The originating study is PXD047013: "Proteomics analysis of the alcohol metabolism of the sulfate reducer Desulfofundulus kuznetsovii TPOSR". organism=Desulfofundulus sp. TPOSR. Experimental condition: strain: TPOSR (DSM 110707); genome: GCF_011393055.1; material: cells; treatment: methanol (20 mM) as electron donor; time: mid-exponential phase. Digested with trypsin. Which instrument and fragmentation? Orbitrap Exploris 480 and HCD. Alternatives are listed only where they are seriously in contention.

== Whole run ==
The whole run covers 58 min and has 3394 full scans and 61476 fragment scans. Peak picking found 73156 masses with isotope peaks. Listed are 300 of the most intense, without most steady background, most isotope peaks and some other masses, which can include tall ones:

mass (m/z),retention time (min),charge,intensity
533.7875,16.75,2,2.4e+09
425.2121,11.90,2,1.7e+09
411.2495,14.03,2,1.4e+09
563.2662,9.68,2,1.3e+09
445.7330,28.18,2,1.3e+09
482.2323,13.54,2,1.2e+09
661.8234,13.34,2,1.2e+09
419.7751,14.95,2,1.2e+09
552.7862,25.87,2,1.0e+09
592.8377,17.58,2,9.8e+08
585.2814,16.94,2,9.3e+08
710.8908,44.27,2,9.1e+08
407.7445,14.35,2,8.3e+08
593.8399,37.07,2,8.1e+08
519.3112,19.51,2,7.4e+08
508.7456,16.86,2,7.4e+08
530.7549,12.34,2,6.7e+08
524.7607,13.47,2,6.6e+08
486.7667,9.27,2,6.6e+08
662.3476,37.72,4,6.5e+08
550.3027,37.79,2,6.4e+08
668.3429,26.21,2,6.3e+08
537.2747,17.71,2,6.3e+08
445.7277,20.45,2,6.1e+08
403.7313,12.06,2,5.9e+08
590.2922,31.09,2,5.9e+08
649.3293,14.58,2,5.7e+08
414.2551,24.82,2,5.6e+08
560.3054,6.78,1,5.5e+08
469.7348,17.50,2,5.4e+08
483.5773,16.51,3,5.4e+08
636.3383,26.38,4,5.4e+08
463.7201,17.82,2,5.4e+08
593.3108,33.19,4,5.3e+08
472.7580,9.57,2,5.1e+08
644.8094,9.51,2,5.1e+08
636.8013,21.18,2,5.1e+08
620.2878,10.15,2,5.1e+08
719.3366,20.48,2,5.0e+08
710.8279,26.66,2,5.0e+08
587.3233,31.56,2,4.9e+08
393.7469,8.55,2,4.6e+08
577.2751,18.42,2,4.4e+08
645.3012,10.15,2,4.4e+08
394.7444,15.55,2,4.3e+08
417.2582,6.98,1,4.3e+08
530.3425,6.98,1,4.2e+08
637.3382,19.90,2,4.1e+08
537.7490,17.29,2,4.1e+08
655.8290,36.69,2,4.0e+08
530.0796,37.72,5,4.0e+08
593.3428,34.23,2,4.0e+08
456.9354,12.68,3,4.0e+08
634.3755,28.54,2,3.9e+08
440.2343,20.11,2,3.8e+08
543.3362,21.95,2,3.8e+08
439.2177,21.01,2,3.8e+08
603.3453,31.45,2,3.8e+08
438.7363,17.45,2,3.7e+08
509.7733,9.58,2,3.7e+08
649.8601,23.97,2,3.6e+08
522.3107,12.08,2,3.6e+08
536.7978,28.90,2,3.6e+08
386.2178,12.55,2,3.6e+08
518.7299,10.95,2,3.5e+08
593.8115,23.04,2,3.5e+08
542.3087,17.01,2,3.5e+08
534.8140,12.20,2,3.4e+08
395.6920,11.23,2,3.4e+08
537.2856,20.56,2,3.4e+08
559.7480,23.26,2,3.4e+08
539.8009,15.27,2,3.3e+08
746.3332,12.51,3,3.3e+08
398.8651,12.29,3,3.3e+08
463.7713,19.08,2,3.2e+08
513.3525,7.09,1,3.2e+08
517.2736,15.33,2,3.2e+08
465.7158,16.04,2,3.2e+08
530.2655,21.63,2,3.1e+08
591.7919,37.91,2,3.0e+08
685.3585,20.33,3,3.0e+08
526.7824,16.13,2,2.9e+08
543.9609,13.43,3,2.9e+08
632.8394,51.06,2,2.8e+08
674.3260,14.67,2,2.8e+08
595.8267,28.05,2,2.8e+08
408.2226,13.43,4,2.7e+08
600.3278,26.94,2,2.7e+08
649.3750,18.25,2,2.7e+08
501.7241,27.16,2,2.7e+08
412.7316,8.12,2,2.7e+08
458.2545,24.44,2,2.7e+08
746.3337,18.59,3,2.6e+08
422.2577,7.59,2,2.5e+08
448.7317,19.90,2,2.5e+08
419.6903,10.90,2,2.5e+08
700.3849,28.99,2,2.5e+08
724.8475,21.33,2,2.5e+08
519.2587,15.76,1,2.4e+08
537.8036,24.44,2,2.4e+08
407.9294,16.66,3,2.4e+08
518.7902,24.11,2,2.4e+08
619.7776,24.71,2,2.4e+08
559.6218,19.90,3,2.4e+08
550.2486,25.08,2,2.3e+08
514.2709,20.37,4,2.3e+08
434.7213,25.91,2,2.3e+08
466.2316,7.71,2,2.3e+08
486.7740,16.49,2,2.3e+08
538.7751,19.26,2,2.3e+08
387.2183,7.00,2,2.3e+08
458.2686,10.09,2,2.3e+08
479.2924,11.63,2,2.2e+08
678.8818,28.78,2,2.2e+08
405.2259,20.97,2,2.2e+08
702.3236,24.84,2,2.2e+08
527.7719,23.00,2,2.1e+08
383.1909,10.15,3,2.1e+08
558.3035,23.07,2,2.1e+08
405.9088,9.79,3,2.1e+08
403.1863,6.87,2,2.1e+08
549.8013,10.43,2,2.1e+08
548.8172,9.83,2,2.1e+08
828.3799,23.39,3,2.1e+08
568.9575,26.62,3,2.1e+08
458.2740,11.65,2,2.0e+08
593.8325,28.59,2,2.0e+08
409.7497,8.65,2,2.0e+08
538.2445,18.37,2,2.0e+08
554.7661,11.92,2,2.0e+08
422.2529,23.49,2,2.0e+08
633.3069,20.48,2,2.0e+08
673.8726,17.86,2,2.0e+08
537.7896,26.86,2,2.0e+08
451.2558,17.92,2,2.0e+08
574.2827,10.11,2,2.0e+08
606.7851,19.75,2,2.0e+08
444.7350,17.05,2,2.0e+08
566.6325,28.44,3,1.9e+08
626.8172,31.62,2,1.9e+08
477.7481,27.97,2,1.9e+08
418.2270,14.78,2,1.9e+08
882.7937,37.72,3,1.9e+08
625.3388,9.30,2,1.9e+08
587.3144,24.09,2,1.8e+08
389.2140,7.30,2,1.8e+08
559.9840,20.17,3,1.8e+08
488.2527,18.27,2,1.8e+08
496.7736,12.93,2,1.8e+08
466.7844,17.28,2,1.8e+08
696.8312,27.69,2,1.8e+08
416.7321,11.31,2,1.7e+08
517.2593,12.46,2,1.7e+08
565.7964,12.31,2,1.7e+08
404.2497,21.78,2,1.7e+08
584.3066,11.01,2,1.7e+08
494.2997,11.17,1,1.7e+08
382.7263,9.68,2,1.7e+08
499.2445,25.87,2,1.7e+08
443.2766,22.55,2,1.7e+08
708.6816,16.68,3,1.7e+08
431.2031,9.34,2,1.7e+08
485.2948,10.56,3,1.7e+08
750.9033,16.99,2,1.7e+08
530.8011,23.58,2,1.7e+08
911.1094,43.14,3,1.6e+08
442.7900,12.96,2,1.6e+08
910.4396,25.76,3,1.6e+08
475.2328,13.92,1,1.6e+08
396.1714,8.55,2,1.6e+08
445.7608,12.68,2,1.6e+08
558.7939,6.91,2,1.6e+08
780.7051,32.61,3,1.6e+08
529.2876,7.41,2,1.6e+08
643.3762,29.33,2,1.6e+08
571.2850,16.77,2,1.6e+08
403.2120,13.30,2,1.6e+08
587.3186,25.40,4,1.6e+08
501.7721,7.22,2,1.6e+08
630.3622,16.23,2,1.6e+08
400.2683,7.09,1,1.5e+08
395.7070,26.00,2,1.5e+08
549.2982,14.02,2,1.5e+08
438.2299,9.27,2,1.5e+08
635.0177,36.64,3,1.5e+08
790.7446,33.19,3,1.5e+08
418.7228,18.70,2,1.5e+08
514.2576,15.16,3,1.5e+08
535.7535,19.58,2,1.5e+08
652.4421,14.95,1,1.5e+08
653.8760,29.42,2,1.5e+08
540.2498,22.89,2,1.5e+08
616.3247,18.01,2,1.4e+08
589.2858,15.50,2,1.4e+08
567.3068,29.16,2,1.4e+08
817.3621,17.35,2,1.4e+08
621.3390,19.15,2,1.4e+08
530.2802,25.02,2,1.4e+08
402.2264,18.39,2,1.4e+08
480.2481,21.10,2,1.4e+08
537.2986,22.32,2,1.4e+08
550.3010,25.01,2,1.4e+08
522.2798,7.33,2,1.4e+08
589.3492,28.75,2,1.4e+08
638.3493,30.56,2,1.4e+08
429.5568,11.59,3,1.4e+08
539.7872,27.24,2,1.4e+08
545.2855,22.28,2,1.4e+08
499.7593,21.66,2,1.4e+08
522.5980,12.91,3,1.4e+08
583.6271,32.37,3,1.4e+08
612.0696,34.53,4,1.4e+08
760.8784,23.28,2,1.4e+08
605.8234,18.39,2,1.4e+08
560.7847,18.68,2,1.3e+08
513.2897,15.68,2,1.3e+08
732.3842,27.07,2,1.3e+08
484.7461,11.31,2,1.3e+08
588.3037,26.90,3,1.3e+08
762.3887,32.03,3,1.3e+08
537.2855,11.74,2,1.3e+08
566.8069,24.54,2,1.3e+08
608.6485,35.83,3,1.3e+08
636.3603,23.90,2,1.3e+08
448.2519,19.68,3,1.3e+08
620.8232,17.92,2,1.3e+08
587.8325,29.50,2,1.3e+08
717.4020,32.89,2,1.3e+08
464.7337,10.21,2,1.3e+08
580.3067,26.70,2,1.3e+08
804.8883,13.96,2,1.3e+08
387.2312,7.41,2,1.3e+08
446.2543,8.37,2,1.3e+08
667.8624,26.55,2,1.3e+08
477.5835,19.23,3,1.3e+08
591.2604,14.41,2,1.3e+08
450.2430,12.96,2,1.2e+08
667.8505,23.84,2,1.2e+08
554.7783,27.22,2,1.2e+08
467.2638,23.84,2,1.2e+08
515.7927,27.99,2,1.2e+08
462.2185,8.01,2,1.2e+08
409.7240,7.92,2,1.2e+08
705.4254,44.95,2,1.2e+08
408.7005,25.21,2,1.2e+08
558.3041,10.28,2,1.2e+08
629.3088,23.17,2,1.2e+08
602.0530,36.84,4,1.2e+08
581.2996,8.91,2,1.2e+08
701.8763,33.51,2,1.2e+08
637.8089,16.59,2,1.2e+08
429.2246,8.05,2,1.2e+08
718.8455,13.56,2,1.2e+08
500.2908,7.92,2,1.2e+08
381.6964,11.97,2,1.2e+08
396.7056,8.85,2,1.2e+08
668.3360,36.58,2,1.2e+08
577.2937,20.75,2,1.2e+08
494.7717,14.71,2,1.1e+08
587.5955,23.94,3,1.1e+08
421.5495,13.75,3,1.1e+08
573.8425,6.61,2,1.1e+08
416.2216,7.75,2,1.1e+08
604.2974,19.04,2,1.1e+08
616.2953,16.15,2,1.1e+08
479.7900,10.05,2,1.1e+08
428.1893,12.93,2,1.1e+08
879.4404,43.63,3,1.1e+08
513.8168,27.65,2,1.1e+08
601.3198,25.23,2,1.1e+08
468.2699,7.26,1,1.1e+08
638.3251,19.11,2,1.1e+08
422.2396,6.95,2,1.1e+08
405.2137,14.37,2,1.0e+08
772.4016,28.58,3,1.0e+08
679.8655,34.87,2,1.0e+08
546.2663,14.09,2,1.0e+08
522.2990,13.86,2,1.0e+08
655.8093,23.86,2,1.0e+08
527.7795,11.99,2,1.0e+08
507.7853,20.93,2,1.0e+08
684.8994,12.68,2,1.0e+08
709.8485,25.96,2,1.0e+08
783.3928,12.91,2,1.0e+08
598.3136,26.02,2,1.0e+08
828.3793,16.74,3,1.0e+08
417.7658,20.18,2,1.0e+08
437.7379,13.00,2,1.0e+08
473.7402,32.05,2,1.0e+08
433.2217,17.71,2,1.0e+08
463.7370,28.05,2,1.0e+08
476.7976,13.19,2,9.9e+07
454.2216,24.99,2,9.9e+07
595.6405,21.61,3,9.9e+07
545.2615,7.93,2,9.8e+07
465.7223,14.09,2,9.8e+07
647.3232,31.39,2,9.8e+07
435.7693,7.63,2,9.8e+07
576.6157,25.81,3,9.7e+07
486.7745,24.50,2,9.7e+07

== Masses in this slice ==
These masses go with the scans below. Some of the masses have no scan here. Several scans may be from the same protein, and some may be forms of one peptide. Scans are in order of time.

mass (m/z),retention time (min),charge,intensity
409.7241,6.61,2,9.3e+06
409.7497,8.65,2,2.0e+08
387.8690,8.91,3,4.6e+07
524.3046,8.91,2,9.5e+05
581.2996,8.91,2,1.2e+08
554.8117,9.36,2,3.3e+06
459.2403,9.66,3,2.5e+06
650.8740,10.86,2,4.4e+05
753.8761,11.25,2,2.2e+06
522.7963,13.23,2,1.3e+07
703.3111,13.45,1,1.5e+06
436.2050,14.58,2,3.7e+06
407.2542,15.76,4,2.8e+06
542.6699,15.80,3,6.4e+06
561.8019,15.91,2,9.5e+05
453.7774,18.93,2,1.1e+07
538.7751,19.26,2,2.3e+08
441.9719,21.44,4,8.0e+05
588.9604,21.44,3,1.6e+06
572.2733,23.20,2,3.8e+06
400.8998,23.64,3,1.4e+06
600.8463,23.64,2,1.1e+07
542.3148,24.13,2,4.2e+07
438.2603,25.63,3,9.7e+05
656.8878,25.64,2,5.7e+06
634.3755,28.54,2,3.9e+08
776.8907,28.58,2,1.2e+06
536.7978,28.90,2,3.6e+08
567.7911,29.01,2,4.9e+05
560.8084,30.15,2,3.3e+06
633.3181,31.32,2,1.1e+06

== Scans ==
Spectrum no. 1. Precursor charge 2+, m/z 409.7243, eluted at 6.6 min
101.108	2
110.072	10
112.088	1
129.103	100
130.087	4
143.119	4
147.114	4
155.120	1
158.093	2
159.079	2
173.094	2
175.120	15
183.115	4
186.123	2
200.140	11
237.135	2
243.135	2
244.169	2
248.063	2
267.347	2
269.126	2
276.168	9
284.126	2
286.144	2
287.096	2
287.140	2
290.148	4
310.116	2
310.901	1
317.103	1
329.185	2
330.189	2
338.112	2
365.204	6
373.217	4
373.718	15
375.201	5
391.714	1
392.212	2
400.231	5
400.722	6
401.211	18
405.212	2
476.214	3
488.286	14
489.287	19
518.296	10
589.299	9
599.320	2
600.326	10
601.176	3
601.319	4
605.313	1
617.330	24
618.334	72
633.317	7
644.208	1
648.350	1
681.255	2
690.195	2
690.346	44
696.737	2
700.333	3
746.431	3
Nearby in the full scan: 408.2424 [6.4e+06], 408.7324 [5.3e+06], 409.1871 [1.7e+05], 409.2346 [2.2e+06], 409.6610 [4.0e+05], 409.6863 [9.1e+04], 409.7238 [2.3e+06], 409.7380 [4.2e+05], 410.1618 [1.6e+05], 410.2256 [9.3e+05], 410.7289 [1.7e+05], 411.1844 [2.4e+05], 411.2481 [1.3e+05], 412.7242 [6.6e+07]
Assigned peaks:
  690.346 y6
  401.211 prec-NH3++
  175.120 y1
  200.140 b2
  276.168 y2
  400.722 prec-H2O++
  183.115 b2-NH3
  101.108 a1
  286.144 int(AVD)
  405.212 y3
  158.093 y1-NH3
  112.088 imm. R-NH3
Candidates: {"KAVDETR": "75%"}

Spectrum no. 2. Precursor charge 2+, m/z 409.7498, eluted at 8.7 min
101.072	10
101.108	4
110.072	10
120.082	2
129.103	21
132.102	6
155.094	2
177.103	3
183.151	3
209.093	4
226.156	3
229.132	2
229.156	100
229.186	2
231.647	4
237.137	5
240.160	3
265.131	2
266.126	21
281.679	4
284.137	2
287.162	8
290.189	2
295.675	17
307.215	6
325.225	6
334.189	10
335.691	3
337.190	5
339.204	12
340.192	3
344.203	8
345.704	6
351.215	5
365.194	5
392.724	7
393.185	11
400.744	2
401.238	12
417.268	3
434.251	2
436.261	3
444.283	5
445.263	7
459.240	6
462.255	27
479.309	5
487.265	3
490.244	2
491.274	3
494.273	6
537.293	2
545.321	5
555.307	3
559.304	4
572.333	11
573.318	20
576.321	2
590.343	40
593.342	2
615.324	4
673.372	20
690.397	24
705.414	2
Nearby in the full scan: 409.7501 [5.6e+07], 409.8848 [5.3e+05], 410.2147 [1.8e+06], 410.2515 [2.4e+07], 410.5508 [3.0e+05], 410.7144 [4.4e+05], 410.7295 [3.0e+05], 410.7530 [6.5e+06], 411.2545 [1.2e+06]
Assigned peaks:
  229.156 y2
  590.343 b5
  690.397 y6
  266.126 int(HQ)
  673.372 y6-NH3
  573.318 b5-NH3
  295.675 b5++
  339.204 y3-H2O
  401.238 prec-NH3++
  572.333 b5-H2O
  110.072 imm. H
  334.189 int(PVH)
  101.072 imm. Q
  287.162 b5-NH3++
  344.203 b6++
  445.263 b4-NH3
  132.102 y1
  307.215 b3-H2O
  494.273 y4
  345.704 y6++
  325.225 b3
  365.194 int(VHQ)
  337.190 y6-NH3++
  237.137 int(VH)
  559.304 int(PVHQP)
  101.108 a1
  231.647 b4++
  226.156 b2
  340.192 y3-NH3
  335.691 b6-NH3++
  576.321 y5-NH3
  593.342 y5
  400.744 prec-H2O++
Candidates: {"KPVHQPL": "99%"}

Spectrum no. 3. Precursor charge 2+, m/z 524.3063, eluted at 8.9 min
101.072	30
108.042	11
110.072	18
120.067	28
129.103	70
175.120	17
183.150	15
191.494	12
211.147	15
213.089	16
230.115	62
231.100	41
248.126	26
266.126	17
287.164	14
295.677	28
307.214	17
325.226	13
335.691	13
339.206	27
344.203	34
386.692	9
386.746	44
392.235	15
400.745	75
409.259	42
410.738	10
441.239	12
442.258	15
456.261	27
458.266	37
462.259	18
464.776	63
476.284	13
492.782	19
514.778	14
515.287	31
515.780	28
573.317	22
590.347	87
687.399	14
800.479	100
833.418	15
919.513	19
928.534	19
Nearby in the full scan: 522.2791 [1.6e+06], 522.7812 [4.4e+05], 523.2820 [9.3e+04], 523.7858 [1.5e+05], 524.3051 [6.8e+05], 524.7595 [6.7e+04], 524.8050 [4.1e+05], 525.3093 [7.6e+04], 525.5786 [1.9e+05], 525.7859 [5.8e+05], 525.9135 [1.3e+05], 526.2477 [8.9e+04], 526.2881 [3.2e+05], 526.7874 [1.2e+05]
Compared with scan 2, this peptide measures about 229.11 Da heavier. The peaks in common include that scan's b3, b5, b5++ and b6++. Shifted by that mass: that scan's y2 to 458.266 (y4 here), y6 to 919.513 (y8 here).
Assigned peaks:
  800.479 b7
  590.347 b5
  400.745 b7++
  464.776 b8++
  230.115 y2-H2O
  231.100 y2-NH3
  458.266 y4
  344.203 b6++
  101.072 imm. Q
  295.677 b5++
  120.067 y1
  456.261 b8-NH3++
  339.206 int(QPL)
  248.126 y2
  573.317 b5-NH3
  919.513 y8
  110.072 imm. H
  266.126 int(HQ)
  307.214 b3-H2O
  211.147 int(PL)
  183.150 int(PL-CO)
  392.235 b7-NH3++
  287.164 b5-NH3++
  687.399 b6
  335.691 b6-NH3++
  325.226 b3
  441.239 y4-NH3
Candidates: {"KPVHQPLQT": "99%"}

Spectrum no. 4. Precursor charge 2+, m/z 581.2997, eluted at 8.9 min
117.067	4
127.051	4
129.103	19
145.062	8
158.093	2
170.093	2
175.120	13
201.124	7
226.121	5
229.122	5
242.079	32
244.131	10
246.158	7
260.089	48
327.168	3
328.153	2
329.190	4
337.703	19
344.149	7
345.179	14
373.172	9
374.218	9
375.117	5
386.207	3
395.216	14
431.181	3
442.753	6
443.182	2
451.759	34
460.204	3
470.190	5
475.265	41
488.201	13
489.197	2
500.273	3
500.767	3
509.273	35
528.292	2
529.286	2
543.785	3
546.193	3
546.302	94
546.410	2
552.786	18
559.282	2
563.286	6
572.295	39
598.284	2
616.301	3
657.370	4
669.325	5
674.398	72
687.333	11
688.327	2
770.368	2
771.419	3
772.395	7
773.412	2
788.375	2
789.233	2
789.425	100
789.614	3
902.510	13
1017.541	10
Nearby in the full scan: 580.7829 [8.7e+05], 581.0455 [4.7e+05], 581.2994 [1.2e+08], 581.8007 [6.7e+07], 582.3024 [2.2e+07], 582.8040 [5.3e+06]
Assigned peaks:
  789.425 y7
  546.302 y5
  674.398 y6
  260.089 b3
  475.265 y4
  572.295 prec-H2O++
  509.273 y9++
  451.759 y8++
  242.079 b3-H2O
  337.703 y6++
  552.786 y10++
  395.216 y7++
  345.179 a4
  175.120 y1
  902.510 y8
  488.201 b5
  687.333 b7
  1017.541 y9
  244.131 int(DK)
  373.172 b4
  374.218 y3
  145.062 b2
  344.149 int(DLD)
  201.124 int(DL-CO)
  772.395 y7-NH3
  246.158 y2
  442.753 y8-H2O++
  229.122 int(DL)
  669.325 b7-H2O
  470.190 b5-H2O
  127.051 b2-H2O
  329.190 y6-NH3++
  657.370 y6-NH3
  117.067 a2
  616.301 b6
  460.204 a5
  771.419 y7-H2O
  543.785 y10-H2O++
  431.181 int(SDLD)
  386.207 y7-H2O++
  528.292 y5-H2O
  770.368 b8-H2O
  788.375 b8
  598.284 b6-H2O
  158.093 y1-NH3
Candidates: {"GSDLDKATQAR": "99%"}

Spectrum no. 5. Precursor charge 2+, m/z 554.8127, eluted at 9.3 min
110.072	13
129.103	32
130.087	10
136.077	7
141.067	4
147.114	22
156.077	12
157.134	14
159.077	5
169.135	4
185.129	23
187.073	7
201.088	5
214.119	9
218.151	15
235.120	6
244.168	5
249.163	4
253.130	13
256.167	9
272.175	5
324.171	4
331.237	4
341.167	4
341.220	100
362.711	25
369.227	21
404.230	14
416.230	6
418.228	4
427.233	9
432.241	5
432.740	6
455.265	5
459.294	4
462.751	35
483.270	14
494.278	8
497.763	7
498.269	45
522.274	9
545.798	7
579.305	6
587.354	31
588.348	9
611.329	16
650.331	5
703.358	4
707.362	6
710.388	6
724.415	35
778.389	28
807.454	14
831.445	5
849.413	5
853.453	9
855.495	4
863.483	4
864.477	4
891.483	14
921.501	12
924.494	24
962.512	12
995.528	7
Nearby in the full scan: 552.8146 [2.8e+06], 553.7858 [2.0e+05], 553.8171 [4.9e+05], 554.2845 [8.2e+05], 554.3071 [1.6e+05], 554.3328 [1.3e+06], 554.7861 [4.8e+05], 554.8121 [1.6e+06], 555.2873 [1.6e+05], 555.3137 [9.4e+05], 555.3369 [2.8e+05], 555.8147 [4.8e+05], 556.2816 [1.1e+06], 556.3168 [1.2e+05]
Assigned peaks:
  498.269 y10++
  724.415 y7
  462.751 y9++
  129.103 y1-H2O
  587.354 y6
  778.389 b8
  362.711 y7++
  924.494 y9
  185.129 b2
  147.114 y1
  218.151 y2
  157.134 a2
  110.072 imm. H
  962.512 b10
  130.087 y1-NH3
  256.167 b3
  522.274 b5
  853.453 y8
  427.233 y8++
  494.278 a5
  995.528 y10
  650.331 b7
  201.088 int(AE)
  331.237 y3
  418.228 y8-H2O++
  459.294 y4
Candidates: {"LAAEHGAQLAK": "99%"}

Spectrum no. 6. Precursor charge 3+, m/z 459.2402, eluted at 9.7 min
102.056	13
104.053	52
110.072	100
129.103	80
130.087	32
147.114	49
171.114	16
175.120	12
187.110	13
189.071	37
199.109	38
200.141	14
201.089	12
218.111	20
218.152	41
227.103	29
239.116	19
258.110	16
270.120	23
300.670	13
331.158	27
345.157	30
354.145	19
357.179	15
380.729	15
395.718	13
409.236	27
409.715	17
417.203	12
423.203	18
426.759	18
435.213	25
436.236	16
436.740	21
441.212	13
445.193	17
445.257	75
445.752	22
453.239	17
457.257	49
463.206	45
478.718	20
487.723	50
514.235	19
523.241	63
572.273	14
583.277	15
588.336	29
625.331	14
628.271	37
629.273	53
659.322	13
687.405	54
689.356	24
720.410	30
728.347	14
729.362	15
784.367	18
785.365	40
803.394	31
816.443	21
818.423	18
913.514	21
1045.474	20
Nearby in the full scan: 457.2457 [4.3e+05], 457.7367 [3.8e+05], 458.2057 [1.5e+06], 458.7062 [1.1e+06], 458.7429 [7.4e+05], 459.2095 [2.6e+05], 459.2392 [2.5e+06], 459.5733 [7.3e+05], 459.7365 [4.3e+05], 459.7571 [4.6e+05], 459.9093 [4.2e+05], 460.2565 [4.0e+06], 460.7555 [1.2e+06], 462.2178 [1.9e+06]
Assigned peaks:
  110.072 imm. H
  129.103 y1-H2O
  523.241 b10++
  687.405 y7
  487.723 b9++
  147.114 y1
  457.257 y9++
  463.206 b4
  218.152 y2
  199.109 int(PE-CO)
  130.087 y1-NH3
  345.157 b6++
  588.336 y6
  227.103 int(PE)
  435.213 a4
  816.443 y8
  913.514 y9
  478.718 b9-H2O++
  1045.474 b10
  239.116 b2
  514.235 b10-H2O++
  423.203 b8++
  445.193 b4-H2O
  453.239 prec-H2O+++
  258.110 int(GEA)
  357.179 int(VGEA)
  583.277 int(PEVGEA)
  200.141 y2-H2O
  102.056 imm. E
  201.089 int(EA)
Candidates: {"HTSHPEVGEAIAK": "99%"}

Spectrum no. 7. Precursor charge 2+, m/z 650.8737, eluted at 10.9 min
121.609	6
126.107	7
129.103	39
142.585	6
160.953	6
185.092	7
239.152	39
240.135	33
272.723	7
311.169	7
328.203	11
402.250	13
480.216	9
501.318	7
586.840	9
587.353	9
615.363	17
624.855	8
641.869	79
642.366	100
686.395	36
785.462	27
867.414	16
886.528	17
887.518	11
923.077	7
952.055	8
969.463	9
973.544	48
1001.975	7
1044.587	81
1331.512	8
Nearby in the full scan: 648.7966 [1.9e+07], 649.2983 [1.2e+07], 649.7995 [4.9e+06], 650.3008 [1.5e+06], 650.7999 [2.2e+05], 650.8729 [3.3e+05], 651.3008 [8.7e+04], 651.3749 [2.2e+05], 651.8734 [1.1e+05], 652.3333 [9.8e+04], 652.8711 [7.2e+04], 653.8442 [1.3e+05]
Assigned peaks:
  642.366 prec-NH3++
  1044.587 y10
  641.869 prec-H2O++
  973.544 y9
  239.152 b2-H2O
  686.395 b7
  240.135 b2-NH3
  785.462 y7
  886.528 y8
  615.363 y5
  402.250 y3
  328.203 b3
  586.840 y11++
  311.169 b3-NH3
  501.318 y4
Candidates: {"QKASTVANVVQR": "99%"}

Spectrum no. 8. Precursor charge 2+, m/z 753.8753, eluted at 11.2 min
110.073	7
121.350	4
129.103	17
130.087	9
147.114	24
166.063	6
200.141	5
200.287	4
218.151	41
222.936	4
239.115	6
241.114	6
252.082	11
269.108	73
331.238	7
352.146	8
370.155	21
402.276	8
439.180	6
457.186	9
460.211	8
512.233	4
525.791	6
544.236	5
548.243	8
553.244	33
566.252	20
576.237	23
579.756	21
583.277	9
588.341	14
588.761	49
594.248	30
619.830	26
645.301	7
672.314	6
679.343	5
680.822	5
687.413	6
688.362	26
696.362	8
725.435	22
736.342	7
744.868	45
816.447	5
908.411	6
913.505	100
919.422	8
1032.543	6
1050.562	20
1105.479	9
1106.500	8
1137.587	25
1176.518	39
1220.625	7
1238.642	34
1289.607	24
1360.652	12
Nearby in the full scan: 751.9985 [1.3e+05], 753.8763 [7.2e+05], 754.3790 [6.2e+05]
Relative to scan 6, this peptide measures about 131.04 Da heavier. Recurring here: that scan's y1, y2, y6, y7, y8 and y9. Moved by the same mass, divided by the ion's charge: scan 6's b2 to 370.155 (b3 here), b4 to 594.248 (b5 here), b9++ to 553.244 (b10++ here), b10 to 1176.518 (b11 here), b10++ to 588.761 (b11++ here).
Assigned peaks:
  913.505 y9
  269.108 b2
  588.761 b11++
  744.868 prec-H2O++
  218.151 y2
  1176.518 b11
  1238.642 y12
  553.244 b10++
  594.248 b5
  619.830 y12++
  688.362 y13++
  1137.587 y11
  1289.607 b12
  147.114 y1
  576.237 b5-H2O
  370.155 b3
  579.756 b11-H2O++
  1050.562 y10
  566.252 a5
  129.103 y1-H2O
  588.341 y6
  1360.652 b13
  1105.479 b10
  583.277 int(PEVGEA)
  457.186 b4
  130.087 y1-NH3
  919.422 b8
  402.276 y4
  460.211 b8++
  352.146 b3-H2O
  645.301 b12++
  110.073 imm. H
  1220.625 y12-H2O
  331.238 y3
  687.413 y7
  239.115 int(HT)
  439.180 b4-H2O
  1032.543 y10-H2O
  241.114 a2
  525.791 y10++
  200.141 y2-H2O
  680.822 b13++
  816.447 y8
  544.236 b10-H2O++
  679.343 y13-H2O++
Candidates: {"MHTSHPEVGEAIAK": "99%"}

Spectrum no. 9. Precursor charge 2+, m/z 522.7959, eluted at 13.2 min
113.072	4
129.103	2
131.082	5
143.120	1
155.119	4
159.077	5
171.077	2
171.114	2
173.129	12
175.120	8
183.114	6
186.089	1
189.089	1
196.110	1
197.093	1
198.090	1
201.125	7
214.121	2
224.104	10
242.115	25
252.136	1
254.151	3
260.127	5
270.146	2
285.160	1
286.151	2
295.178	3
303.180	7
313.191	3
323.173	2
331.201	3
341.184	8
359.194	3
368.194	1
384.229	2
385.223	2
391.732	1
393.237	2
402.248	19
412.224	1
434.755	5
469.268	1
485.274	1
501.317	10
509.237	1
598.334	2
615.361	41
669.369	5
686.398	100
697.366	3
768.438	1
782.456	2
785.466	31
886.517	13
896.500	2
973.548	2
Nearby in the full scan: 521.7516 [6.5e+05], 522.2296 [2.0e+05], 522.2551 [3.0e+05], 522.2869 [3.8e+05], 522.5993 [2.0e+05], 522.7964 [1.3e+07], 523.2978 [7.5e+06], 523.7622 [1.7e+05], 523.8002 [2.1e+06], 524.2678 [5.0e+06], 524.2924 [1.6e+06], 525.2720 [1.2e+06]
Against scan 7, the neutral mass is about 256.16 Da lighter. Shared peaks include scan 7's y3, y4, y5, y7, y8 and y9.
Assigned peaks:
  686.398 y6
  615.361 y5
  785.466 y7
  242.115 b3-H2O
  402.248 y3
  886.517 y8
  173.129 int(TV-CO)
  501.317 y4
  175.120 y1
  341.184 b4-H2O
  303.180 y2
  201.125 int(TV)
  183.114 int(TV-H2O)
  434.755 y8-H2O++
  669.369 y6-NH3
  159.077 b2
  260.127 b3
  131.082 a2
  313.191 int(NVV)
  331.201 a4
  359.194 b4
  385.223 y3-NH3
  598.334 y5-NH3
  286.151 y2-NH3
  973.548 y9
  384.229 int(VANV)
  171.077 int(ST-H2O)
  393.237 y7++
  171.114 int(VA)
  214.121 int(NV)
  412.224 b5-H2O
  189.089 int(ST)
  186.089 int(AN)
  143.120 int(VA-CO)
  768.438 y7-NH3
Candidates: {"ASTVANVVQR": "99%"}

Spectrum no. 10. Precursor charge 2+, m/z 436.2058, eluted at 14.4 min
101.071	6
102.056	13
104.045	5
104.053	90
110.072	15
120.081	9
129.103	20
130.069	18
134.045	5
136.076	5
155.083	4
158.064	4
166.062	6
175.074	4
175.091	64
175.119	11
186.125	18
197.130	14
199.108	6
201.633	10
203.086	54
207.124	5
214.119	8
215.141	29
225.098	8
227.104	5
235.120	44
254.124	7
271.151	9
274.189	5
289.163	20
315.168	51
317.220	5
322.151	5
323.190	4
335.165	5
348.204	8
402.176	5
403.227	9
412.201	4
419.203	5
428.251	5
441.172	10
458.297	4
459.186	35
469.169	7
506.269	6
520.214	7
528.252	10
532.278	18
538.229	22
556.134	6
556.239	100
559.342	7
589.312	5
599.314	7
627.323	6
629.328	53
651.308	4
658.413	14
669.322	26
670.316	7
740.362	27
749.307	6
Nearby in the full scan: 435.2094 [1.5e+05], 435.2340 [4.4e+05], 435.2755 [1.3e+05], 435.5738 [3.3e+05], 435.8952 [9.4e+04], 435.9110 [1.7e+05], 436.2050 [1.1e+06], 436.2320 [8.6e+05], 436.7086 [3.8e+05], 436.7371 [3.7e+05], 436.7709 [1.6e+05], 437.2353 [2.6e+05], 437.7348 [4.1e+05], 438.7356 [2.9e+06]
Assigned peaks:
  556.239 y5
  104.053 imm. M
  175.091 a2
  203.086 b2
  235.120 int(PH)
  459.186 y4
  740.362 y7
  669.322 y6
  538.229 y5-H2O
  532.278 b5-H2O
  110.072 imm. H
  441.172 y4-H2O
  225.098 int(HS)
  348.204 int(LPH)
  207.124 int(PH-CO)
  322.151 int(PHS)
  134.045 y1
  335.165 y6++
  651.308 y6-H2O
Candidates: {"MALPHSTD": "99%"}

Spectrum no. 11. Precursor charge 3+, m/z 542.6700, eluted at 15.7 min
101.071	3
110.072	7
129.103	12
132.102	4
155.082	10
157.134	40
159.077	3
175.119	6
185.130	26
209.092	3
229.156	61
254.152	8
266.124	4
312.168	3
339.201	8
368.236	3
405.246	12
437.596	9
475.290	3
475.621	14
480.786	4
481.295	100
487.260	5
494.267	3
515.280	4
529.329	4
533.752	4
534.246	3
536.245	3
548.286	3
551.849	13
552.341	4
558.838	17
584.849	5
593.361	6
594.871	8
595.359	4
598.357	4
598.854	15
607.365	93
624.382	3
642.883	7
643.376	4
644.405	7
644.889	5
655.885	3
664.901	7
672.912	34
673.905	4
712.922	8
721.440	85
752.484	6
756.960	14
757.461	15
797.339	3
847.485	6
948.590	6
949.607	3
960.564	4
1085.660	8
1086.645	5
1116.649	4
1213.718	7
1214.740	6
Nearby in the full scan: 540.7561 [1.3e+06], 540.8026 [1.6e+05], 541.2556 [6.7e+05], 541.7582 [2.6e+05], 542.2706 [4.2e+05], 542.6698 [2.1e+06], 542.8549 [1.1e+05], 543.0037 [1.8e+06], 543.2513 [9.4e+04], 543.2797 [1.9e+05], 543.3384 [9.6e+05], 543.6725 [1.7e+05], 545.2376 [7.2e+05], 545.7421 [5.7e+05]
Against scan 2, this peptide measures about 807.50 Da heavier. The peaks in common include that scan's y1, y2 and y4.
Assigned peaks:
  481.295 y13+++
  721.440 y13++
  229.156 y2
  157.134 a2
  672.912 y12++
  185.130 b2
  757.461 y14++ M+1
  756.960 y14++
  254.152 int(PGV)
  594.871 y10++
  339.201 b4
  712.922 y13-NH3++
  644.405 y11++
  110.072 imm. H
  132.102 y1
  529.329 y9-H2O++
  624.382 int(PGVITR)
  494.267 y4
  101.071 imm. Q
Candidates: {"IAPGVITRKPVHQPL": "99%"}

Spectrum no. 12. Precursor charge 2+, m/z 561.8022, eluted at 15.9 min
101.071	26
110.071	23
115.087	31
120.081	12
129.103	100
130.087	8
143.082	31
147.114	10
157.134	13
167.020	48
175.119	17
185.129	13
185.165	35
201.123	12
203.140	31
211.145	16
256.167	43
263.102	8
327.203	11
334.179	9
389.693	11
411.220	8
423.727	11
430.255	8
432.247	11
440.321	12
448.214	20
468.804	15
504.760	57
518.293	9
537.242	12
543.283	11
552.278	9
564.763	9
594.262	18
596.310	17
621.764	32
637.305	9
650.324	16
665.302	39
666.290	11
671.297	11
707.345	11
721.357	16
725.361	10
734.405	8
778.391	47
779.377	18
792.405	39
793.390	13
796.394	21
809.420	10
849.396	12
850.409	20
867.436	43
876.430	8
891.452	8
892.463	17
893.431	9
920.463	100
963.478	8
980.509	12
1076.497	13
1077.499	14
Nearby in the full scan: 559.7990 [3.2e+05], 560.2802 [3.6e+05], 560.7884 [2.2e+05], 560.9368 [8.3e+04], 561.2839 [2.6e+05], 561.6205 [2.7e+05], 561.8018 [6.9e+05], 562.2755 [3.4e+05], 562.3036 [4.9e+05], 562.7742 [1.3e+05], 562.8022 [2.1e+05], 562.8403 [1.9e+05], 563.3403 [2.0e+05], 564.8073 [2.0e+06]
Assigned peaks:
  920.463 b10
  778.391 y8-H2O
  867.436 y9
  256.167 b3
  792.405 b9
  203.140 y2
  143.082 b2
  115.087 a2
  101.071 imm. Q
  110.071 imm. H
  796.394 y8
  850.409 y9-NH3
  779.377 y8-NH3
  892.463 a10
  596.310 y6
  721.357 b8
  185.129 y2-H2O
  980.509 y10
  707.345 y7-H2O
  389.693 y8-H2O++
  327.203 b4
  725.361 y7
Candidates: {"AALAAEHGAQLA": "99%"}

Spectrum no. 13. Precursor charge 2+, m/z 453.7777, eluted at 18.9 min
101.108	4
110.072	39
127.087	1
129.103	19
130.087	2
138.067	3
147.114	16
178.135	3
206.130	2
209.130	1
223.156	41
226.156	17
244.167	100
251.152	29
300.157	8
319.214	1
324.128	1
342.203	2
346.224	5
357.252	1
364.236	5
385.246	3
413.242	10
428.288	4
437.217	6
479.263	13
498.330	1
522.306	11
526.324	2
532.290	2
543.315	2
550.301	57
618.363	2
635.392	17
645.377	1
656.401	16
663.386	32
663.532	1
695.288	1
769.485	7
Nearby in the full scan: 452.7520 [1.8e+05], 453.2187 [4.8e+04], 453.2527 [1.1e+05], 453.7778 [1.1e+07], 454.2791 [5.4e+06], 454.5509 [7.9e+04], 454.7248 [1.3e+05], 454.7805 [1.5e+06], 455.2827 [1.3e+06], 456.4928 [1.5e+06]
Assigned peaks:
  244.167 y2
  550.301 b5
  223.156 a2
  110.072 imm. H
  663.386 b6
  251.152 b2
  129.103 y1-H2O
  635.392 a6
  226.156 y2-H2O
  147.114 y1
  656.401 y6
  479.263 b4
  522.306 a5
  413.242 int(ILDA)
  300.157 int(LDA)
  769.485 y7
  364.236 b3
  346.224 b3-H2O
  428.288 y4
  101.108 imm. K
  385.246 y7++
  130.087 y1-NH3
  342.203 int(ILD)
  532.290 b5-H2O
  543.315 y5
  357.252 y3
  645.377 b6-H2O
Candidates: {"HILDAIPK": "99%"}

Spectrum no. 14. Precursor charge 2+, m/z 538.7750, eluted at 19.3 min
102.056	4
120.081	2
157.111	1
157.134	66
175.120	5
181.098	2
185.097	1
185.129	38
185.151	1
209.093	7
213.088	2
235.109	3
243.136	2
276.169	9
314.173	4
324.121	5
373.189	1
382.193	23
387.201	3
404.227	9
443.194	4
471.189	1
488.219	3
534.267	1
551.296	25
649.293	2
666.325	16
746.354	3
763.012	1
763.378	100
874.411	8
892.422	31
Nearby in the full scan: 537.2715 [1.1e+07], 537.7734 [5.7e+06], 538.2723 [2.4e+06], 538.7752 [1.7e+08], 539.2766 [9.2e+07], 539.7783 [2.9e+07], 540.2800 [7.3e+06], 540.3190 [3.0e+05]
Assigned peaks:
  763.378 y6
  157.134 a2
  185.129 b2
  892.422 y7
  551.296 y4
  382.193 y6++
  666.325 y5
  276.169 y2
  404.227 y3
  874.411 y7-H2O
  175.120 y1
  314.173 b3
  102.056 imm. E
  387.201 y3-NH3
  488.219 int(PDFQ)
  746.354 y6-NH3
  649.293 y5-NH3
  213.088 int(PD)
  120.081 imm. F
  243.136 int(IE)
  534.267 y4-NH3
  157.111 y1-H2O
  373.189 y6-H2O++
Candidates: {"AIEPDFQTR": "99%"}

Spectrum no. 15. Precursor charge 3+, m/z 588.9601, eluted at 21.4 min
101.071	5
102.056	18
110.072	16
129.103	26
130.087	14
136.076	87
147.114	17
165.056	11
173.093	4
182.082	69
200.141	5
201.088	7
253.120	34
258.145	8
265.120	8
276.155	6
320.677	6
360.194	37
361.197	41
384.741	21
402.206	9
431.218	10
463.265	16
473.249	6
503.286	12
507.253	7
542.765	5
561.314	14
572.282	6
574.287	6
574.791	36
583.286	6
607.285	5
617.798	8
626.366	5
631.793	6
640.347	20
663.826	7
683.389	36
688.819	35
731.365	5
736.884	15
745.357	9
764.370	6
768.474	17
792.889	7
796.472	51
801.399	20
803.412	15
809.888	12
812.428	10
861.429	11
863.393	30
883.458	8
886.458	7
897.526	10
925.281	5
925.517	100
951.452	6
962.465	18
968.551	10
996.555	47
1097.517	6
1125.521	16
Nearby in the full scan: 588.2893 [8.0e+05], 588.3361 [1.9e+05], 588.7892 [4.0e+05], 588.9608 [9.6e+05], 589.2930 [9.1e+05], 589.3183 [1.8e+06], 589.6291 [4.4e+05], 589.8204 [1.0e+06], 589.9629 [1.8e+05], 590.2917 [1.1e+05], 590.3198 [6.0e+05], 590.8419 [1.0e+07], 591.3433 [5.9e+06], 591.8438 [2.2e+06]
Assigned peaks:
  136.076 imm. Y
  688.819 b11++
  863.393 b7
  129.103 y1-H2O
  801.399 y13++
  640.347 y5
  102.056 imm. E
  962.465 b8
  147.114 y1
  110.072 imm. H
  1125.521 b9
  736.884 y12++
  803.412 y6
  130.087 y1-NH3
  809.888 b13++
  503.286 y4
  745.357 b12++
  402.206 y6++
  265.120 a2
  258.145 y2-H2O
  507.253 y8-H2O++
  792.889 y13-NH3++
  631.793 b10++
  320.677 y5++
  583.286 prec-NH3+++
  276.155 y2
Candidates: {"YEDRLGEVYHNIEK": "99%"}

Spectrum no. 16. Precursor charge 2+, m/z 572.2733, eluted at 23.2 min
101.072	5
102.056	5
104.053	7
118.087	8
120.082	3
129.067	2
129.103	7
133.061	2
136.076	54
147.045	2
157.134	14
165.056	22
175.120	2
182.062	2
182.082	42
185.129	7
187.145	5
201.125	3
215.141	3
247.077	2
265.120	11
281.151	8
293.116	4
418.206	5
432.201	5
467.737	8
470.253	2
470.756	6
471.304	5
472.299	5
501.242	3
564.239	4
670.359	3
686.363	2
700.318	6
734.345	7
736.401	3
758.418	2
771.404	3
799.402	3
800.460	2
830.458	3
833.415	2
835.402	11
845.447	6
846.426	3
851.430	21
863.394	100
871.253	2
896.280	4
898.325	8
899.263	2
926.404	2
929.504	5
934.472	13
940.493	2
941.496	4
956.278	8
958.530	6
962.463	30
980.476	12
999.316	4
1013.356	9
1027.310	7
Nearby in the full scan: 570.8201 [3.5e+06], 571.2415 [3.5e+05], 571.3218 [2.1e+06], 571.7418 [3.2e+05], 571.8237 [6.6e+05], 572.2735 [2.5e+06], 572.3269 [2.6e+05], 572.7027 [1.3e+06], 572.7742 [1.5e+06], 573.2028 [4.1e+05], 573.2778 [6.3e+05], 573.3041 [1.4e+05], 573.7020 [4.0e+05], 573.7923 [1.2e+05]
Compared with scan 15, this peptide measures about 621.33 Da lighter. Shared peaks include that scan's b7 and b8. Shifted by that mass: scan 15's y6 to 182.082 (y1 here).
Assigned peaks:
  863.394 b7
  136.076 imm. Y
  182.082 y1
  962.463 b8
  851.430 y7
  934.472 a8
  980.476 y8
  265.120 a2
  835.402 a7
  281.151 y2
  734.345 b6
  102.056 imm. E
  432.201 b7++
  564.239 b4
  293.116 b2
  736.401 y6
  833.415 y7-H2O
Candidates: {"YEDRLGEVY": "99%"}

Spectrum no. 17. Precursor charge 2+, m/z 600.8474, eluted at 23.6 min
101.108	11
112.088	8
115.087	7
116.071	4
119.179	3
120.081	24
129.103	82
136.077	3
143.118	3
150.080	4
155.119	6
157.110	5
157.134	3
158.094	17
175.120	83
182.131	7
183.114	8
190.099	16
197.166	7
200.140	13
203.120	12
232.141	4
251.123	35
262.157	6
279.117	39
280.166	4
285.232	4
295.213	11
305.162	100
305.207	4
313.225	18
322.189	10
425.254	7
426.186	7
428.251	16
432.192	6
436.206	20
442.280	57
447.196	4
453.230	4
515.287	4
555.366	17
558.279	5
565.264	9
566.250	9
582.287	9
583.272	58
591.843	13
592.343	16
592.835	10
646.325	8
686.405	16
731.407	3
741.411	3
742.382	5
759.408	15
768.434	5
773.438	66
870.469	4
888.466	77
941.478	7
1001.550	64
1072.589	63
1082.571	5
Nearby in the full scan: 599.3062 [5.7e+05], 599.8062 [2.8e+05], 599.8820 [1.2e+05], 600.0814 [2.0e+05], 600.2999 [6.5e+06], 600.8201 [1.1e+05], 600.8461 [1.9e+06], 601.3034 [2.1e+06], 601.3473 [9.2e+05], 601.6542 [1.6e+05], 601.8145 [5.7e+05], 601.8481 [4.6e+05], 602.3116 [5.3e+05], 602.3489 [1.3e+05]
Assigned peaks:
  175.120 y1
  888.466 y8
  773.438 y7
  1001.550 y9
  1072.589 y10
  442.280 y4
  313.225 b3
  555.366 y5
  158.094 y1-NH3
  428.251 b4
  592.343 prec-H2O++ M+1
  686.405 y6
  759.408 b7
  200.140 b2
  591.843 prec-H2O++
  101.108 a1
  295.213 b3-H2O
  183.114 b2-NH3
  112.088 imm. R-NH3
  646.325 b6
  182.131 b2-H2O
  425.254 y4-NH3
  157.110 y1-H2O
  742.382 b7-NH3
  285.232 a3
  232.141 y2
  447.196 int(IDSM)
  515.287 b5
Candidates: {"KAIDSMIPIGR": "99%"}

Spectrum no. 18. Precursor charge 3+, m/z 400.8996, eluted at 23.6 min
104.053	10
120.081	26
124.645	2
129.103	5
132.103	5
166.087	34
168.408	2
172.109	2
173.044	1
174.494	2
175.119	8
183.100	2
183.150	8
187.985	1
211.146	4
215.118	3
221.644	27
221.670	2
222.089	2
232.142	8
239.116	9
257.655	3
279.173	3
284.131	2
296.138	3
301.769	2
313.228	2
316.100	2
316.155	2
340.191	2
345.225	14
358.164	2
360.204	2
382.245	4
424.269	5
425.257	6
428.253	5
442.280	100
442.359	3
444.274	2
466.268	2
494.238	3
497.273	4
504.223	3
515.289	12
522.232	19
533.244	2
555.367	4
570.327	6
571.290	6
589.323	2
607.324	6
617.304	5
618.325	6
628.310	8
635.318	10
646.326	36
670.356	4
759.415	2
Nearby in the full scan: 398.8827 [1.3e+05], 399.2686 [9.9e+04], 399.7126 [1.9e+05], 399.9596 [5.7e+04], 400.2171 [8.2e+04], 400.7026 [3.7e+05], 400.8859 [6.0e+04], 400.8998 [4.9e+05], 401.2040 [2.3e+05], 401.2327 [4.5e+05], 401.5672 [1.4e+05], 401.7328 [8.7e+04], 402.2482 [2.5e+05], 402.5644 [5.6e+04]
Same neutral mass as scan 17, at another charge and at about the same time. Recurring here: that scan's b4, b5, b6, b7, y1, y2, y4 and y5.
Assigned peaks:
  442.280 y4
  646.326 b6
  221.644 y4++
  345.225 y3
  515.289 b5
  104.053 imm. M
  175.119 y1
  183.150 int(IP-CO)
  628.310 b6-H2O
  232.142 y2
  425.257 y4-NH3
  424.269 y4-H2O
  428.253 b4
  497.273 b5-H2O
  211.146 int(IP)
  555.367 y5
  215.118 y2-NH3
  313.228 b3
  759.415 b7
  316.155 int(IDS)
Candidates: {"KAIDSMIPIGR": "99%"}

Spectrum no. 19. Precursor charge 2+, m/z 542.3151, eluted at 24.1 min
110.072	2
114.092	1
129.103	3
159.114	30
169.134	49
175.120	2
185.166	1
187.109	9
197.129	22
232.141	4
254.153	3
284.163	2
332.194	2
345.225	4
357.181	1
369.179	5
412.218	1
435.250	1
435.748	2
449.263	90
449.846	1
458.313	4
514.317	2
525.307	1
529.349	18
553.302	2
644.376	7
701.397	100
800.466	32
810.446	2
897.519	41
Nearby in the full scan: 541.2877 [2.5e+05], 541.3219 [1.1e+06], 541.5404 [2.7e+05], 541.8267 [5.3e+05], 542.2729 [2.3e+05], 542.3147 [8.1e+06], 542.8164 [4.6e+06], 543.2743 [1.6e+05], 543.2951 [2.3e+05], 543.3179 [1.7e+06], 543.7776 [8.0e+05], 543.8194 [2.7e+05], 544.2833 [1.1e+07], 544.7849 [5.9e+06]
Assigned peaks:
  701.397 y7
  449.263 y9++
  169.134 int(VP-CO)
  897.519 y9
  800.466 y8
  159.114 a2
  197.129 int(VP)
  529.349 y5
  187.109 b2
  644.376 y6
  369.179 int(PVGD)
  458.313 y4
  232.141 y2
  345.225 y3
  254.153 int(PVG)
  175.120 y1
  553.302 int(PVGDAL)
  284.163 b3
  357.181 int(GDAL)
Candidates: {"SVPVGDALIGR": "99%"}

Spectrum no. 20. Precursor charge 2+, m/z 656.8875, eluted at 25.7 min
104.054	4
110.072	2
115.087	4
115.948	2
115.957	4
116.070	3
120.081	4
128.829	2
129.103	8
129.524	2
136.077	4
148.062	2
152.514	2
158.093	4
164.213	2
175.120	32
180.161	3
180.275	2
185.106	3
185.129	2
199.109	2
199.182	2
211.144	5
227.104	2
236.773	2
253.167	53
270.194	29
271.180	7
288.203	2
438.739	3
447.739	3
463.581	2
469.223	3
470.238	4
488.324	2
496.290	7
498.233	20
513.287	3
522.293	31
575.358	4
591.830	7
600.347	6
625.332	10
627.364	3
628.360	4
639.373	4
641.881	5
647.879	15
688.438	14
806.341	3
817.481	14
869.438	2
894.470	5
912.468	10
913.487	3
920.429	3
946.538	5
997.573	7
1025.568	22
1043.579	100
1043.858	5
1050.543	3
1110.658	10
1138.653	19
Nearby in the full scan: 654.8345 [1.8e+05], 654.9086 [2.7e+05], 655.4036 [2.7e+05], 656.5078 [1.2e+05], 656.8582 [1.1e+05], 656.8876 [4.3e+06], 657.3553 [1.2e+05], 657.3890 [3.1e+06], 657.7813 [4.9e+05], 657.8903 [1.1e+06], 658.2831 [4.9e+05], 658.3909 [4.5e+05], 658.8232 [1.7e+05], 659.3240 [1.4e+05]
Assigned peaks:
  1043.579 y9
  253.167 b2-NH3
  175.120 y1
  522.293 y9++
  270.194 b2
  1025.568 b9
  1138.653 b10
  647.879 prec-H2O++
  817.481 y7
  688.438 y6
  625.332 b5
  1110.658 a10
  496.290 b4
  997.573 a9
  271.180 y2-NH3
  591.830 y10-NH3++
  600.347 y10++
  894.470 b8-H2O
  575.358 y5
  158.093 y1-NH3
  447.739 b8-H2O++
  513.287 b9++
  227.104 int(PE)
  488.324 y4
  288.203 y2
  199.109 int(PE-CO)
Candidates: {"LRPEEISSIIR": "99%"}

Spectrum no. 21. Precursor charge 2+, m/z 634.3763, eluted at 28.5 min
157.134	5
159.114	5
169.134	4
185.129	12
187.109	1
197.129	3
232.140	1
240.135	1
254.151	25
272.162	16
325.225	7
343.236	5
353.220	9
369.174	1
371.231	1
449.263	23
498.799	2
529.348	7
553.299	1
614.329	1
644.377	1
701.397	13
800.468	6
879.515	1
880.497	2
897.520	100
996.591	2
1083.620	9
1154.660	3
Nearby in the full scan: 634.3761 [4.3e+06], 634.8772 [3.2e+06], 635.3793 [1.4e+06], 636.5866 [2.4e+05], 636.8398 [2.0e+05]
Compared with scan 19, this peptide measures about 184.12 Da heavier. The peaks in common include that scan's y2, y5, y6, y7, y8, y9 and y9++. Shifted by that mass: scan 19's b2 to 371.231 (b4 here).
Assigned peaks:
  897.520 y9
  254.151 b3-H2O
  449.263 y9++
  272.162 b3
  701.397 y7
  185.129 b2
  353.220 b4-H2O
  1083.620 y11
  529.348 y5
  800.468 y8
  343.236 a4
  157.134 a2
  159.114 int(SV-CO)
  169.134 int(VP-CO)
  197.129 int(VP)
  1154.660 y12
  996.591 y10
  880.497 y9-NH3
  498.799 y10++
  553.299 int(PVGDAL)
  232.140 y2
  187.109 int(SV)
  644.377 y6
  879.515 y9-H2O
  371.231 b4
Candidates: {"IASVPVGDALIGR": "99%"}

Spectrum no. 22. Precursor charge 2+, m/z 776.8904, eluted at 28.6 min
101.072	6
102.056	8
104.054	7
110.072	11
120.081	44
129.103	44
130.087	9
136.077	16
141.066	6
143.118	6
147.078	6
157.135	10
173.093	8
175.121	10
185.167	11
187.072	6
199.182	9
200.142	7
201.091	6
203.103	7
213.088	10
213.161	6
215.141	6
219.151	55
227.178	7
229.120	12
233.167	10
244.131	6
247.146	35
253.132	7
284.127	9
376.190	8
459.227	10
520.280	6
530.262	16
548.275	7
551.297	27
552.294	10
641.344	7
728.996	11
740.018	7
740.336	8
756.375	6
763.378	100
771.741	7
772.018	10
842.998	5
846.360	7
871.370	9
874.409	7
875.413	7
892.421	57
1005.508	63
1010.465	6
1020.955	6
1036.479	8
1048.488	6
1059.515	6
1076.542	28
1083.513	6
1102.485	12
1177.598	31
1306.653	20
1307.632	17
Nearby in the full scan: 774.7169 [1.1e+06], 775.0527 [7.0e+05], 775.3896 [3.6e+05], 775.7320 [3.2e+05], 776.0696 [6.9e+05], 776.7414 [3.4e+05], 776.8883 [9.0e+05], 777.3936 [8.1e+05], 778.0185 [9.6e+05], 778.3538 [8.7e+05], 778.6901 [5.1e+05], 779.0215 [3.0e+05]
Compared with scan 14, this peptide measures about 476.23 Da heavier. Recurring here: that scan's y1, y4, y6 and y7.
Assigned peaks:
  763.378 y6
  1005.508 y8
  892.421 y7
  219.151 a2
  120.081 imm. F
  247.146 b2
  1177.598 y10
  1076.542 y9
  551.297 y4
  530.262 b5-H2O
  229.120 int(VE)
  175.121 y1
  213.088 int(PD)
  459.227 b4-H2O
  376.190 b3
  173.093 int(TA)
  102.056 imm. E
  875.413 y7-H2O M+1
  548.275 b5
  874.409 y7-H2O
  520.280 a5
  101.072 imm. Q
  1059.515 y9-NH3
Candidates: {"FVETAIEPDFQTR": "99%"}

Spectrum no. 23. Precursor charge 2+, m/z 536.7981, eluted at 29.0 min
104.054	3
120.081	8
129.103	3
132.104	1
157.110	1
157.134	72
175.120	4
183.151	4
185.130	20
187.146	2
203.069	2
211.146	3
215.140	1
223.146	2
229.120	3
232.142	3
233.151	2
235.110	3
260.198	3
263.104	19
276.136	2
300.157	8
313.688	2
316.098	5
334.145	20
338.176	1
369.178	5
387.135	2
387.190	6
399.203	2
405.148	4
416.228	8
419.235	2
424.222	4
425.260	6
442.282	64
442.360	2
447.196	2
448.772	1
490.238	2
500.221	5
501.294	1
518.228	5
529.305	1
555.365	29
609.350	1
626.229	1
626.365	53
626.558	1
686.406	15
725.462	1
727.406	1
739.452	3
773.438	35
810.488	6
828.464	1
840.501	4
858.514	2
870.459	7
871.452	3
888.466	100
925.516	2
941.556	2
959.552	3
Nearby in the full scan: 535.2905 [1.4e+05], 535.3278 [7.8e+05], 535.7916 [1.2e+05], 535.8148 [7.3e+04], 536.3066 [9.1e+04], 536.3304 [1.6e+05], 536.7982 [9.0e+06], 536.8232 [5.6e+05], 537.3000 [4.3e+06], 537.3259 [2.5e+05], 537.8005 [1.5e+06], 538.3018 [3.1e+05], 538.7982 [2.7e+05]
Against scan 18, the neutral mass is about 128.10 Da lighter. Recurring here: that scan's y1, y2, y4 and y5. Moved by the same mass: scan 18's b3 to 185.130 (b2 here), b4 to 300.157 (b3 here), b5 to 387.190 (b4 here), b6 to 518.228 (b5 here).
Assigned peaks:
  888.466 y8
  157.134 a2
  442.282 y4
  773.438 y7
  555.365 y5
  185.130 b2
  686.406 y6
  300.157 b3
  870.459 y8-H2O
  387.190 b4
  369.178 b4-H2O
  500.221 b5-H2O
  518.228 b5
  175.120 y1
  183.151 int(IP-CO)
  229.120 int(ID)
  232.142 y2
  211.146 int(IP)
  104.054 imm. M
  447.196 int(IDSM)
  203.069 int(DS)
  490.238 a5
  157.110 y1-H2O
Candidates: {"AIDSMIPIGR": "99%"}

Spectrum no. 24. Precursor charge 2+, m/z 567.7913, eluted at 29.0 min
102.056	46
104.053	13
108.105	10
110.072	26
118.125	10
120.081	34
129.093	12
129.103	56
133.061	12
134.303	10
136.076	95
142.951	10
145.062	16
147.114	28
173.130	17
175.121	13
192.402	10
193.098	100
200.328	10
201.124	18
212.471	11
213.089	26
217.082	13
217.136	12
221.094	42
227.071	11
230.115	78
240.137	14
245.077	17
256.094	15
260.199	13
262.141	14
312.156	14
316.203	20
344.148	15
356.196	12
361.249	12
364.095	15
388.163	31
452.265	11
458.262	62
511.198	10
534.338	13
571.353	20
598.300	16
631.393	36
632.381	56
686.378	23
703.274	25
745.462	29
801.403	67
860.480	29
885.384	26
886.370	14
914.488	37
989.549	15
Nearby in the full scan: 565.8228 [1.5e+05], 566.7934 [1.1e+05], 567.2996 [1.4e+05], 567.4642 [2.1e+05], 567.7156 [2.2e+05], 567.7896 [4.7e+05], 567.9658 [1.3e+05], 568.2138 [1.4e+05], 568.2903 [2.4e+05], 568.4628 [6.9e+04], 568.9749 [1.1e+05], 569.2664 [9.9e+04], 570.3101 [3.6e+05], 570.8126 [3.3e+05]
Assigned peaks:
  193.098 a2
  136.076 imm. Y
  801.403 y7
  458.262 y4
  129.103 y1-H2O
  221.094 b2
  914.488 y8
  147.114 y1
  686.378 y6
  571.353 y5
  344.148 int(LDD)
  262.141 y2
  312.156 int(PVD)
Candidates: {"GYLDDLPVDK": "99%"}

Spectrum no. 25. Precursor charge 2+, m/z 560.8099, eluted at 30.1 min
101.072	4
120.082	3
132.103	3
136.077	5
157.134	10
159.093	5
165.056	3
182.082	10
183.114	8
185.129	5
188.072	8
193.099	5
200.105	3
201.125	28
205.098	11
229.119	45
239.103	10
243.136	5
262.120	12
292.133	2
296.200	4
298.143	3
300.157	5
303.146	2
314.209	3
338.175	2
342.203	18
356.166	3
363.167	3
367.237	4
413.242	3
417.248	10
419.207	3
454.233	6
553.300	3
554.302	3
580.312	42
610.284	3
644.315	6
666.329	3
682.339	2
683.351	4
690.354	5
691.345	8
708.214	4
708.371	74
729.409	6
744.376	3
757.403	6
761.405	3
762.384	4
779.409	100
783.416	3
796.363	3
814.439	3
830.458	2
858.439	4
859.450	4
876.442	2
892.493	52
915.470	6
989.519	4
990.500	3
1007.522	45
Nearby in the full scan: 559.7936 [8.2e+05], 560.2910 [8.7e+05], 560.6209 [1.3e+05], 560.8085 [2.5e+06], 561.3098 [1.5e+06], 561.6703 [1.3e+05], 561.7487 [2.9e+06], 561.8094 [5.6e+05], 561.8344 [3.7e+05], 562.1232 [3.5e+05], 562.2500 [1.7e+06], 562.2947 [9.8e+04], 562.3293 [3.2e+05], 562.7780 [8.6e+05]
Assigned peaks:
  779.409 y6
  708.371 y5
  892.493 y7
  1007.522 y8
  229.119 b2
  580.312 y4
  201.125 a2
  342.203 b3
  417.248 y3
  157.134 int(LA-CO)
  691.345 y5-NH3
  690.354 y5-H2O
  185.129 int(LA)
  300.157 int(DLA)
  136.077 imm. Y
  243.136 y2-H2O
  762.384 y6-NH3
  101.072 imm. Q
  989.519 b8
  413.242 b4
  314.209 a3
  363.167 int(AQY)
  761.405 y6-H2O
  132.103 y1
  990.500 y8-NH3
  200.105 int(AQ)
  292.133 int(QY)
Candidates: {"LDLAQYREL": "90%"}

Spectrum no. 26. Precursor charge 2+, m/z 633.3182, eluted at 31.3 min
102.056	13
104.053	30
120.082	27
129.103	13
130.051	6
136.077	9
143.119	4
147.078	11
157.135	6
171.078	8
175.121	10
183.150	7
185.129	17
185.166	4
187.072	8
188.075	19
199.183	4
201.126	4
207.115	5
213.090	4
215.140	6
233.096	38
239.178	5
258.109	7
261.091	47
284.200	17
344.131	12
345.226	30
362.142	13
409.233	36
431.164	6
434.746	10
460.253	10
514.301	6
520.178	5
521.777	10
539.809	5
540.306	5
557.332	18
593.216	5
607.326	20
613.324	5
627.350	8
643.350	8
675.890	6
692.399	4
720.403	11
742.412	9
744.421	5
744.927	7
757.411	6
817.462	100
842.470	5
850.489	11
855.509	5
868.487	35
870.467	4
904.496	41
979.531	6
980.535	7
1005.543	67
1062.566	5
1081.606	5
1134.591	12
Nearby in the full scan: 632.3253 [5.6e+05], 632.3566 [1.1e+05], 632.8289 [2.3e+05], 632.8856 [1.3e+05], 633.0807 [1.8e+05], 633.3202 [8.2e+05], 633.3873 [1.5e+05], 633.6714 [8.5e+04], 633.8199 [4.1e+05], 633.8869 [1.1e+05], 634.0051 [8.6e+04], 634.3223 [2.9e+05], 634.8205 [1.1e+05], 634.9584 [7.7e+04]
Assigned peaks:
  817.462 y7
  1005.543 y9
  261.091 b2
  904.496 y8
  233.096 a2
  409.233 y7++
  345.226 y3
  104.053 imm. M
  120.082 imm. F
  607.326 y5
  102.056 imm. E
  362.142 b3
  344.131 b3-H2O
  1134.591 y10
  720.403 y6
  175.121 y1
  460.253 y4
  643.350 int(PLFDGI)
  431.164 b4-H2O
Candidates: {"METSPLFDGIR": "99%"}

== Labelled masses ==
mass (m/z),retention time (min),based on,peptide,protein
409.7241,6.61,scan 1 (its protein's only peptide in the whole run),KAVDETR (uncertain),"Stage II sporulation protein D (A0A1M6H7D0), if the peptide is right (rests on one peptide)"
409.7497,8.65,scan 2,KPVHQPL,atpA
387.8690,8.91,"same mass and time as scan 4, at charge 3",GSDLDKATQAR,atpA
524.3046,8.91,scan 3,KPVHQPLQT,atpA
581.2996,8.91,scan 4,GSDLDKATQAR,atpA
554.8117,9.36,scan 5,LAAEHGAQLAK,Universal stress protein family protein (A0A1M6J4N6)
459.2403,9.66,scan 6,HTSHPEVGEAIAK,atpA
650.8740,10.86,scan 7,QKASTVANVVQR,atpA
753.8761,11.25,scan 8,MHTSHPEVGEAIAK,atpA
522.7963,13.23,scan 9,ASTVANVVQR,atpA
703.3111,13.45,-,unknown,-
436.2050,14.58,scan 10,MALPHSTD,"Uncharacterized 2Fe-2 and 4Fe-4S clusters-containing protein, contains DUF4445 domain (A0A1M6HWW1)"
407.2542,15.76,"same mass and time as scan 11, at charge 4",IAPGVITRKPVHQPL,atpA
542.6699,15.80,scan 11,IAPGVITRKPVHQPL,atpA
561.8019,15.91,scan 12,AALAAEHGAQLA,Universal stress protein family protein (A0A1M6J4N6)
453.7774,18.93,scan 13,HILDAIPK,"Uncharacterized 2Fe-2 and 4Fe-4S clusters-containing protein, contains DUF4445 domain (A0A1M6HWW1)"
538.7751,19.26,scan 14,AIEPDFQTR,"Uncharacterized 2Fe-2 and 4Fe-4S clusters-containing protein, contains DUF4445 domain (A0A1M6HWW1)"
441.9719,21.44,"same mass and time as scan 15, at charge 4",YEDRLGEVYHNIEK,Universal stress protein family protein (A0A1M6J4N6)
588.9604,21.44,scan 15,YEDRLGEVYHNIEK,Universal stress protein family protein (A0A1M6J4N6)
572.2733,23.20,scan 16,YEDRLGEVY,Universal stress protein family protein (A0A1M6J4N6)
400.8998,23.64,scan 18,KAIDSMIPIGR,atpA
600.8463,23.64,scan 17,KAIDSMIPIGR,atpA
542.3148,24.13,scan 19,SVPVGDALIGR,atpA
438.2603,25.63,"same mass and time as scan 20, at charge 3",LRPEEISSIIR,a variant or close relative of atpA
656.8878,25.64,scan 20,LRPEEISSIIR,a variant or close relative of atpA
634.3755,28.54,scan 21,IASVPVGDALIGR,atpA
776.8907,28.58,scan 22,FVETAIEPDFQTR,"Uncharacterized 2Fe-2 and 4Fe-4S clusters-containing protein, contains DUF4445 domain (A0A1M6HWW1)"
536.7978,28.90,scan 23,AIDSMIPIGR,atpA
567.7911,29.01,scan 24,GYLDDLPVDK,atpA
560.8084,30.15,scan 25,LDLAQYREL,atpA
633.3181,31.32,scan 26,METSPLFDGIR,Uncharacterized protein (A0A1M6MW30)

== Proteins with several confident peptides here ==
- Scans 2, 3, 4, 6, 7, 8, 9, 11, 17, 18, 19, 20, 21, 23, 24 and 25: 15 peptides of ATP synthase subunit alpha (atpA, A0A1M6HP06, Desulfofundulus thermosubterraneus) or of its close relatives.
- Scans 5, 12, 15 and 16: 4 peptides of Universal stress protein family protein (SAMN02745219_02505, A0A1M6J4N6, Desulfofundulus thermosubterraneus). These scans cover residues 15-27 and 49-62 of its 66 residues.
- Scans 10, 13, 14 and 22: 4 peptides of Uncharacterized 2Fe-2 and 4Fe-4S clusters-containing protein, contains DUF4445 domain (SAMN02745219_02136, A0A1M6HWW1, Desulfofundulus thermosubterraneus). These scans cover residues 610-622, 627-634 and 641-648 of its 649 residues.